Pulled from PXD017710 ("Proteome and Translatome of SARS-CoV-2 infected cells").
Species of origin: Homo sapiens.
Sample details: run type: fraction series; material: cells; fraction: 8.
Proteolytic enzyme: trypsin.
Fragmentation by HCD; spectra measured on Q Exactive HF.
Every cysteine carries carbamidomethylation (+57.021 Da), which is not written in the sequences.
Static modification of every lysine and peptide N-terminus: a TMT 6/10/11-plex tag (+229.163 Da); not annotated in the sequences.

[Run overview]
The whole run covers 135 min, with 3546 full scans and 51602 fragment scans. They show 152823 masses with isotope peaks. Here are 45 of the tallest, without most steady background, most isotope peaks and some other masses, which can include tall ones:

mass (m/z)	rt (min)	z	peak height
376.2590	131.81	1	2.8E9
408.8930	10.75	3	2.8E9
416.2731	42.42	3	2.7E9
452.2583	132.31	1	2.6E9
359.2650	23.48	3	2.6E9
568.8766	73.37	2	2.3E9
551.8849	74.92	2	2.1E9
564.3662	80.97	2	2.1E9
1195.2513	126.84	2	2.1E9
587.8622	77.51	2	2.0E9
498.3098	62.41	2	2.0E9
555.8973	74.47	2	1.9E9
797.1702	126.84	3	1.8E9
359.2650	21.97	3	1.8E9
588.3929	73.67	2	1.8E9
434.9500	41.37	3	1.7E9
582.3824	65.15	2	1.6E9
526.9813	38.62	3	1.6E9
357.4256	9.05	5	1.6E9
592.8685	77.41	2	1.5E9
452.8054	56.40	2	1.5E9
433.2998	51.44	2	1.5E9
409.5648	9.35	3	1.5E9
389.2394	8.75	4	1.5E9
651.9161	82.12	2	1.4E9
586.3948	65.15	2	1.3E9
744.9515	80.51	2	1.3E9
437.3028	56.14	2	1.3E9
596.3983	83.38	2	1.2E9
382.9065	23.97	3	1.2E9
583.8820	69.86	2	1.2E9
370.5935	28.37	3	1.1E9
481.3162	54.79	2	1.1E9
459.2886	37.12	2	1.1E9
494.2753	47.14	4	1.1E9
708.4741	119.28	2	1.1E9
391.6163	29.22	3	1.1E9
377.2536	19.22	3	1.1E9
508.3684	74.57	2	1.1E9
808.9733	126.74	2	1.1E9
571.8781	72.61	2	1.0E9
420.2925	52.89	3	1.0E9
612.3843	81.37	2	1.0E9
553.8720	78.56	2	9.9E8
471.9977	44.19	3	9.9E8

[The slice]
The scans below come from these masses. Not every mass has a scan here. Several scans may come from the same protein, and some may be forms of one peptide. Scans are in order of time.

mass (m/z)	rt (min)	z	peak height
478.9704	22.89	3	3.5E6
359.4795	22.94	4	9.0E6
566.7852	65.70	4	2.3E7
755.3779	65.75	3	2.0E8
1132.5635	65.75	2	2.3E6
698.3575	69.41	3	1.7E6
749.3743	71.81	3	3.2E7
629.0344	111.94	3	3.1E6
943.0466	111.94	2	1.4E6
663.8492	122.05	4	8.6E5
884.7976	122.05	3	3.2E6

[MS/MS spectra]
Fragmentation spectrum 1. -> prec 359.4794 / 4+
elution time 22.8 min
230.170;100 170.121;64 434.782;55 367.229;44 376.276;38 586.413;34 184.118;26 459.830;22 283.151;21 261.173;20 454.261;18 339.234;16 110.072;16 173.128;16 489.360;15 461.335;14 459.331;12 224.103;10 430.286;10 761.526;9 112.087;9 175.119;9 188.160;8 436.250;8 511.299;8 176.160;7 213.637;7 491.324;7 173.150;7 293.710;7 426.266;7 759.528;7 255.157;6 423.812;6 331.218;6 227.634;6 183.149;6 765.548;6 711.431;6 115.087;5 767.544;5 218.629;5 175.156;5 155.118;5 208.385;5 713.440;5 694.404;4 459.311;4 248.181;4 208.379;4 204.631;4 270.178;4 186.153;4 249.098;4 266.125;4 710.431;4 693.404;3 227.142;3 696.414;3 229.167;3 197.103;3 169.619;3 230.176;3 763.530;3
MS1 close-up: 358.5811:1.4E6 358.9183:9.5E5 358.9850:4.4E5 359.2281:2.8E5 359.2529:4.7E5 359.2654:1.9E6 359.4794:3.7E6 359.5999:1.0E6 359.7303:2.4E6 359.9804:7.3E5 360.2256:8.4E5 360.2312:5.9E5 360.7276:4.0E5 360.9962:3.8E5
Peak identities: 110.072: H immonium | 112.087: R-NH3 immonium | 184.118: b1++ | 218.629: b2-H2O++ | 227.634: b2++ | 230.170: tag ion | 283.151: internal-S[Dehydrated]GR | 293.710: y3++ | 339.234: a1 | 367.229: b1 | 376.276: y1 | 426.266: a2 | 434.782: y6++ | 436.250: b2-H2O | 454.261: b2 | 489.360: y2 | 491.324: y7++ | 586.413: y3
Plausible peptides: {"HSLS[Dehydrated]GRPLK": "85%"}

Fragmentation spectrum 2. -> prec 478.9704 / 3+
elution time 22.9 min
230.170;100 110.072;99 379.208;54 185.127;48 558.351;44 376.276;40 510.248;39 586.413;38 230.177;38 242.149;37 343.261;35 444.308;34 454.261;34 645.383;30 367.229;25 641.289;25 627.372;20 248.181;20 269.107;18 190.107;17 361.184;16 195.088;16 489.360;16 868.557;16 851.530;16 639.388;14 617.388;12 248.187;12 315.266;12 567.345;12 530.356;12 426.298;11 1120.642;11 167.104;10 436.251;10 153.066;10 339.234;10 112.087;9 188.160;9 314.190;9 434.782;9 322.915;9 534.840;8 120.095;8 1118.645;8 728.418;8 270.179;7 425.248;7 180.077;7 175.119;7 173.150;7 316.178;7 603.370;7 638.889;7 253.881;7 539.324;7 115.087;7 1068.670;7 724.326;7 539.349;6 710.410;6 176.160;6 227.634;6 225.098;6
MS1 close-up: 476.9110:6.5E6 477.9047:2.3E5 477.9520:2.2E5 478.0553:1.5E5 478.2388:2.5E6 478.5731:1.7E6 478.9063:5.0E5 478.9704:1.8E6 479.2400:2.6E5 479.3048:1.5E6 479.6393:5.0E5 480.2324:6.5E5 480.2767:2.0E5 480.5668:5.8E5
Same neutral mass as scan 1, in a different charge state and at about the same time. Shared peaks include scan 1's b1, b2, b2++, y1, y2, y3 and y6++.
Peak identities: 110.072: H immonium | 112.087: R-NH3 immonium | 227.634: b2++ | 230.170: tag ion | 339.234: a1 | 367.229: b1 | 376.276: y1 | 425.248: b6++ | 434.782: y6++ | 436.251: b2-H2O | 454.261: b2 | 489.360: y2 | 534.840: y8++ | 539.349: a3 | 567.345: b3 | 586.413: y3 | 851.530: y6-NH3 | 868.557: y6 | 1068.670: y8
Plausible peptides: {"HSLS[Dehydrated]GRPLK": "85%"}

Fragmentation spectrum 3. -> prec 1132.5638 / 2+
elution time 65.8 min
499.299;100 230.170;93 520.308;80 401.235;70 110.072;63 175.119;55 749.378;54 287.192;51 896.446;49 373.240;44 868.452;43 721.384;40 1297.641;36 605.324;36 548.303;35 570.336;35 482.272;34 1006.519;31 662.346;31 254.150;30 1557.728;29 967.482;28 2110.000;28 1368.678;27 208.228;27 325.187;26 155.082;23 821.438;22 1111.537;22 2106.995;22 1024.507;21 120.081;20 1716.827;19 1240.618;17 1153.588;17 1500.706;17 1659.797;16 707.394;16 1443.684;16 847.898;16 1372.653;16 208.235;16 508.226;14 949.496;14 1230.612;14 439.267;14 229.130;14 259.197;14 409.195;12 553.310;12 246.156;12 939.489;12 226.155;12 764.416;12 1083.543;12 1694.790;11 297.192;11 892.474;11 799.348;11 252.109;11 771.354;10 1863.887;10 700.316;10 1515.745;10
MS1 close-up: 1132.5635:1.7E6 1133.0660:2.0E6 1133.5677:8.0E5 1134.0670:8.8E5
Peak identities: 110.072: H immonium | 120.081: F immonium | 155.082: internal-PG | 175.119: y1 | 229.130: y2-NH3 | 230.170: tag ion | 246.156: y2 | 252.109: internal-GGH | 254.150: internal-PGV | 259.197: a1 | 287.192: b1 | 325.187: internal-APGV | 373.240: a2 | 401.235: b2 | 482.272: y5-NH3 | 499.299: y5 | 520.308: a3 | 548.303: b3 | 553.310: y6-NH3 | 570.336: y6 | 605.324: b4 | 662.346: b5 | 707.394: y7 | 721.384: a6 | 749.378: b6 | 764.416: y8 | 821.438: y9 | 847.898: b17++ | 868.452: a7 | 892.474: y10 | 896.446: b7 | 939.489: a8 | 949.496: y11 | 967.482: b8 | 1006.519: y12 | 1024.507: b9 | 1083.543: a10 | 1111.537: b10 | 1153.588: y13 | 1240.618: y14 | 1297.641: y15 | 1368.678: y16 | 1372.653: b13 | 1443.684: b14 | 1500.706: b15 | 1515.745: y17 | 1557.728: b16 | 1659.797: y19 | 1694.790: b17 | 1716.827: y20 | 1863.887: y21
Plausible peptides: {"GNFGGSFAGSFGGAGGHAPGVAR": "99%"}

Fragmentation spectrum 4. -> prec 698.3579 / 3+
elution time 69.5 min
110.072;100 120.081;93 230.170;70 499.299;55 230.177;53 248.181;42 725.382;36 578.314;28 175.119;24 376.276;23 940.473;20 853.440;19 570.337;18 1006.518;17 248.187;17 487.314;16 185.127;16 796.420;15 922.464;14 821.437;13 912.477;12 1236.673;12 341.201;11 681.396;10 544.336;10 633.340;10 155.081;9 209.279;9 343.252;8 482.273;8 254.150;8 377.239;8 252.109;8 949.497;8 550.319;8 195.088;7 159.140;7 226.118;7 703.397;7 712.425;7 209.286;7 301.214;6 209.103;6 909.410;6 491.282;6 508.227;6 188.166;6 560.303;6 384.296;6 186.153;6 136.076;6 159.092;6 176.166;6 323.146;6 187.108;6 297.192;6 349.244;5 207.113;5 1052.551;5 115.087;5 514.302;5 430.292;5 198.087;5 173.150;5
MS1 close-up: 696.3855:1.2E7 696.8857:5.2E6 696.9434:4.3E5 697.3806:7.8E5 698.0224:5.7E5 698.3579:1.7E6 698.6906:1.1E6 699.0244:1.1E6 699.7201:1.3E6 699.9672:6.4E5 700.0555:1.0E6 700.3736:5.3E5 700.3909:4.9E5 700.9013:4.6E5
Against scan 3, this peptide measures about 171.06 Da lighter. The peaks in common include scan 3's y1, y5, y6, y9, y11 and y12. Shifted by that mass: scan 3's b3 to 377.239 (b1 here), b5 to 491.282 (b3 here), b6 to 578.314 (b4 here), b7 to 725.382 (b5 here), b8 to 796.420 (b6 here).
Peak identities: 110.072: H immonium | 120.081: F immonium | 155.081: internal-PG | 175.119: y1 | 195.088: internal-GH | 209.103: internal-HA | 226.118: internal-APG | 230.170: tag ion | 252.109: internal-GGH | 254.150: internal-PGV | 323.146: internal-AGGH | 349.244: a1 | 377.239: b1 | 482.273: y5-NH3 | 491.282: b3 | 499.299: y5 | 550.319: a4 | 560.303: b4-H2O | 570.337: y6 | 578.314: b4 | 725.382: b5 | 796.420: b6 | 821.437: y9 | 853.440: b7 | 912.477: a8 | 922.464: b8-H2O | 940.473: b8 | 949.497: y11 | 1006.518: y12
Plausible peptides: {"FGGSFAGSFGGAGGHAPGVAR": "99%"}

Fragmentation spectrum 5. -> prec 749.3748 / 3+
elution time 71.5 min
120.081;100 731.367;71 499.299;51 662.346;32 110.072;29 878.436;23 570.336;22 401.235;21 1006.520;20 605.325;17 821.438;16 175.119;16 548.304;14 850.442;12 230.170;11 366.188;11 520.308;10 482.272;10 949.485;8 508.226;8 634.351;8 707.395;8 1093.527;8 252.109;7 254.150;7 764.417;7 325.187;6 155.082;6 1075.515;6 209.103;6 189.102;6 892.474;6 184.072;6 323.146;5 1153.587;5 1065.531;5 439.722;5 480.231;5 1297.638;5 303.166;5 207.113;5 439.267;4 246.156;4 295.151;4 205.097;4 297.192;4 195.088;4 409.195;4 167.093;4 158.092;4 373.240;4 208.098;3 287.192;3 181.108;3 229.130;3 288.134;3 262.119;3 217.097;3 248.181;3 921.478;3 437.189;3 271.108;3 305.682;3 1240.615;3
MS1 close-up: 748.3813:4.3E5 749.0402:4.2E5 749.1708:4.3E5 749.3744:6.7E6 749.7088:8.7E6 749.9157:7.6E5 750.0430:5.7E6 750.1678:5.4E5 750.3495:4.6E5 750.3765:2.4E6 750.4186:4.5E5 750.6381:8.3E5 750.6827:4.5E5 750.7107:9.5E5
Compared with scan 3, this peptide measures about 18.01 Da lighter. Shared peaks include scan 3's y5, y6, y7, y8, y9, y10, y12 and y13. Shifted by that mass: scan 3's b6 to 731.367, b7 to 878.436, b10 to 1093.527.
Peak identities: 110.072: H immonium | 120.081: F immonium | 155.082: internal-PG | 158.092: y1-NH3 | 167.093: internal-GH-CO | 175.119: y1 | 181.108: internal-HA-CO | 184.072: internal-GGS[Dehydrated] | 189.102: internal-S[Dehydrated]F-CO | 195.088: internal-GH | 205.097: internal-FG | 209.103: internal-HA | 217.097: internal-S[Dehydrated]F | 229.130: y2-NH3 | 230.170: tag ion | 246.156: y2 | 252.109: internal-GGH | 254.150: internal-PGV | 262.119: internal-NF | 287.192: b1 | 288.134: internal-S[Dehydrated]FA | 323.146: internal-AGGH | 325.187: internal-APGV | 373.240: a2 | 401.235: b2 | 482.272: y5-NH3 | 499.299: y5 | 520.308: a3 | 548.304: b3 | 570.336: y6 | 605.325: b4 | 634.351: a5 | 662.346: b5 | 707.395: y7 | 731.367: b6 | 764.417: y8 | 821.438: y9 | 850.442: a7 | 878.436: b7 | 892.474: y10 | 1006.520: y12 | 1065.531: a10 | 1075.515: b10-H2O | 1093.527: b10 | 1153.587: y13
Plausible peptides: {"GNFGGS[Dehydrated]FAGSFGGAGGHAPGVAR": "90%"}

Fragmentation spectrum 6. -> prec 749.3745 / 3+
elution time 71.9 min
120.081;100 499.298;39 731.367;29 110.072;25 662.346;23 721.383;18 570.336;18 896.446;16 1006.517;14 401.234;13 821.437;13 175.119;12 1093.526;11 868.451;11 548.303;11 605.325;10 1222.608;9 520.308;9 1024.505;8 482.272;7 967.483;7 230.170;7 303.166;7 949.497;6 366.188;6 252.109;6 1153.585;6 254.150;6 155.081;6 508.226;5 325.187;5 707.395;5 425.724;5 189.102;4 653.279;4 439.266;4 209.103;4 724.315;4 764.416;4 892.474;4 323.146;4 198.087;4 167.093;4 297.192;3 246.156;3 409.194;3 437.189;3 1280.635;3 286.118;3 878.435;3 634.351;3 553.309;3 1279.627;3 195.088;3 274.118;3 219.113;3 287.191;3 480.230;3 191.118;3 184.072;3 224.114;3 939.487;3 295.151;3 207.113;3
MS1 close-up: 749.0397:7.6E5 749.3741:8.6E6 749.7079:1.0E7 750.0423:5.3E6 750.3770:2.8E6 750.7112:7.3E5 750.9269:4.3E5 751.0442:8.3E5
The same precursor as scan 5 and at about the same time. A modification may sit on another residue here, which would move the fragments between the two sites. Recurring here: scan 5's y5, y6, y7, y8, y9, y10, y12 and y13.
Peak identities: 110.072: H immonium | 120.081: F immonium | 155.081: internal-PG | 167.093: internal-GH-CO | 175.119: y1 | 191.118: internal-FA-CO | 195.088: internal-GH | 198.087: internal-AGS[Dehydrated] | 209.103: internal-HA | 219.113: internal-FA | 230.170: tag ion | 246.156: y2 | 252.109: internal-GGH | 254.150: internal-PGV | 274.118: internal-GS[Dehydrated]F | 287.191: b1 | 323.146: internal-AGGH | 325.187: internal-APGV | 401.234: b2 | 482.272: y5-NH3 | 499.298: y5 | 520.308: a3 | 548.303: b3 | 553.309: y6-NH3 | 570.336: y6 | 605.325: b4 | 634.351: a5 | 662.346: b5 | 707.395: y7 | 731.367: b6-H2O | 764.416: y8 | 821.437: y9 | 868.451: a7 | 878.435: b7-H2O | 892.474: y10 | 896.446: b7 | 939.487: a8 | 949.497: y11 | 967.483: b8 | 1006.517: y12 | 1024.505: b9 | 1093.526: b10 | 1153.585: y13 | 1222.608: y14 | 1279.627: y15 | 1280.635: y15 13C
Plausible peptides: {"GNFGGSFAGS[Dehydrated]FGGAGGHAPGVAR": "90%"}

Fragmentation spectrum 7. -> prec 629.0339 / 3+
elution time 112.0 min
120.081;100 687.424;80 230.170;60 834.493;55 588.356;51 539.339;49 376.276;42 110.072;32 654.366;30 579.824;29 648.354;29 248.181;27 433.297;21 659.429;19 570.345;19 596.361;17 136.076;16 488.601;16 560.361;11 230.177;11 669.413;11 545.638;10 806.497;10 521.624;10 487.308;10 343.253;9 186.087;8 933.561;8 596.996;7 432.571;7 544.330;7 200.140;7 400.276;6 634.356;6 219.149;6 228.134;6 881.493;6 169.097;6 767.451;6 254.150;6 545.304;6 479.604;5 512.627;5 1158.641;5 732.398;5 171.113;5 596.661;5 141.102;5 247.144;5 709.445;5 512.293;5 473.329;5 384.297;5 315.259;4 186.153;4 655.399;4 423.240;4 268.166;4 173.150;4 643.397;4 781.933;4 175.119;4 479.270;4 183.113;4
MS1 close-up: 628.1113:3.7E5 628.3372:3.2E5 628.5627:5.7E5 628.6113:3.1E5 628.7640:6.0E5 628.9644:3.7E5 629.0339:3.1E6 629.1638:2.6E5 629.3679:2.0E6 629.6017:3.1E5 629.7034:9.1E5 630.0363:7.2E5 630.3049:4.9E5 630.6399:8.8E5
Peak identities: 120.081: F immonium | 136.076: Y immonium | 171.113: internal-VA | 186.087: internal-AN | 200.140: internal-NL-CO | 219.149: internal-VF-CO | 228.134: internal-NL | 230.170: tag ion | 247.144: internal-VF | 315.259: a1 | 343.253: b1 | 376.276: y1 | 400.276: b2 | 487.308: b3 | 539.339: y2 | 560.361: a4 | 570.345: b4-H2O | 588.356: b4 | 654.366: y3 | 659.429: a5 | 669.413: b5-H2O | 687.424: b5 | 767.451: y4 | 806.497: a6 | 834.493: b6 | 881.493: y5 | 933.561: b7
Plausible peptides: {"LGSTVFVANLDYK": "99%"}

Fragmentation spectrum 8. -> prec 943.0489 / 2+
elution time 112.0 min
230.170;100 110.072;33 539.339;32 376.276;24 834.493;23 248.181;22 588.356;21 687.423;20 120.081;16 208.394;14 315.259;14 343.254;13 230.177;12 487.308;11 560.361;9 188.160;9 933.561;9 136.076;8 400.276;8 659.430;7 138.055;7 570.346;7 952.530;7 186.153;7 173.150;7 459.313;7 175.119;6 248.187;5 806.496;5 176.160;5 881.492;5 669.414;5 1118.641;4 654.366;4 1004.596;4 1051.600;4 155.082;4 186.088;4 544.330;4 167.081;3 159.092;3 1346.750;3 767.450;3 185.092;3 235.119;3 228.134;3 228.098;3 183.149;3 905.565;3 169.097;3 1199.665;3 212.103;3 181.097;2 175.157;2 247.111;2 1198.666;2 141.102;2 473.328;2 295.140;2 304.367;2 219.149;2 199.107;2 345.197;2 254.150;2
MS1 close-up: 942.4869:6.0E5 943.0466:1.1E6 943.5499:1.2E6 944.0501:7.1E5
Same neutral mass as scan 7, at another charge and at about the same time. The peaks in common include that scan's b5, b6, b7, y1, y2, y3, y4 and y5.
Peak identities: 120.081: F immonium | 136.076: Y immonium | 186.088: internal-AN | 228.134: internal-NL | 230.170: tag ion | 315.259: a1 | 343.254: b1 | 376.276: y1 | 400.276: b2 | 459.313: a3 | 487.308: b3 | 539.339: y2 | 560.361: a4 | 570.346: b4-H2O | 588.356: b4 | 654.366: y3 | 659.430: a5 | 669.414: b5-H2O | 687.423: b5 | 767.450: y4 | 806.496: a6 | 834.493: b6 | 881.492: y5 | 905.565: a7 | 933.561: b7 | 952.530: y6 | 1004.596: b8 | 1051.600: y7 | 1118.641: b9 | 1198.666: y8 | 1199.665: y8 13C | 1346.750: b11
Plausible peptides: {"LGSTVFVANLDYK": "99%"}

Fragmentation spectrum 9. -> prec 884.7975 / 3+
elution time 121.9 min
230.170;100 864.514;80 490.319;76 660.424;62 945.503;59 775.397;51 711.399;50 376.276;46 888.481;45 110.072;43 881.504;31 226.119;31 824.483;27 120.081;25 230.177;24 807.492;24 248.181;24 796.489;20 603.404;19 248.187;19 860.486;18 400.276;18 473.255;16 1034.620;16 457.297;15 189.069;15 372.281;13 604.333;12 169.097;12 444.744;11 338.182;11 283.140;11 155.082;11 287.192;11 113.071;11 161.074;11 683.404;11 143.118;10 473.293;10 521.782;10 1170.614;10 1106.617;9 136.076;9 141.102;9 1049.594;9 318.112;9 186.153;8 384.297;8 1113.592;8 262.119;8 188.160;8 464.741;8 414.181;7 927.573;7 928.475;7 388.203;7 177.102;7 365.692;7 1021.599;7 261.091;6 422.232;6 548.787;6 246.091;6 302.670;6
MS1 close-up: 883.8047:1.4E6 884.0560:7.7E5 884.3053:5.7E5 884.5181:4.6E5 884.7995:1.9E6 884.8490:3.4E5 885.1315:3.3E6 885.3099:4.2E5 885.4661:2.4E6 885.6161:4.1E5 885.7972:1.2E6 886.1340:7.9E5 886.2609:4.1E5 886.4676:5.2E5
Peak identities: 120.081: F immonium | 141.102: internal-PA-CO | 155.082: internal-GP | 161.074: internal-GM-CO | 169.097: internal-PA | 189.069: internal-GM | 226.119: internal-GPA | 230.170: tag ion | 246.091: internal-GMG | 261.091: internal-ME | 262.119: internal-GFG | 283.140: internal-GPAG | 287.192: b1 | 318.112: internal-GME | 372.281: a2 | 376.276: y1 | 400.276: b2 | 414.181: internal-PAGMG | 457.297: b3 | 473.293: y2-NH3 | 490.319: y2 | 603.404: y3 | 604.333: b4 | 660.424: y4 | 711.399: b6-CH4SO | 775.397: b6 | 807.492: y5 | 824.483: b7-CH4SO | 860.486: a7 | 864.514: y6 | 881.504: b8-CH4SO | 888.481: b7 | 928.475: b8-NH3 | 945.503: b8 | 1034.620: y8 | 1049.594: b10-CH4SO | 1106.617: b11-CH4SO | 1113.592: b10 | 1170.614: b11
Plausible peptides: {"GIGM[Oxidation]GNIGPAGMGMEGIGFGINK": "99%"}

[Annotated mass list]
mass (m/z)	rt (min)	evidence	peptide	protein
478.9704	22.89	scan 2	HSLS[Dehydrated]GRPLK	HNRNPM
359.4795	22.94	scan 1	HSLS[Dehydrated]GRPLK	HNRNPM
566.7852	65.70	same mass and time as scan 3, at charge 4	GNFGGSFAGSFGGAGGHAPGVAR	HNRNPM
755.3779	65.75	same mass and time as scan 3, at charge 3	GNFGGSFAGSFGGAGGHAPGVAR	HNRNPM
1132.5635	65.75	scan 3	GNFGGSFAGSFGGAGGHAPGVAR	HNRNPM
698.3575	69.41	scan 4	FGGSFAGSFGGAGGHAPGVAR	HNRNPM
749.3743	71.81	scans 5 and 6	GNFGGSFAGS[Dehydrated]FGGAGGHAPGVAR	HNRNPM
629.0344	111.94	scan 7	LGSTVFVANLDYK	HNRNPM
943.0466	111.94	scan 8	LGSTVFVANLDYK	HNRNPM
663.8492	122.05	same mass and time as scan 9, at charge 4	GIGM[Oxidation]GNIGPAGMGMEGIGFGINK	HNRNPM
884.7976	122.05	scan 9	GIGM[Oxidation]GNIGPAGMGMEGIGFGINK	HNRNPM

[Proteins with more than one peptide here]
- Scans 1, 2, 3, 4, 5, 6, 7, 8 and 9: 5 peptides of Heterogeneous nuclear ribonucleoprotein M (HNRNPM, P52272). These scans cover residues 135-143, 202-214, 323-345 and 628-650 of its 730 residues.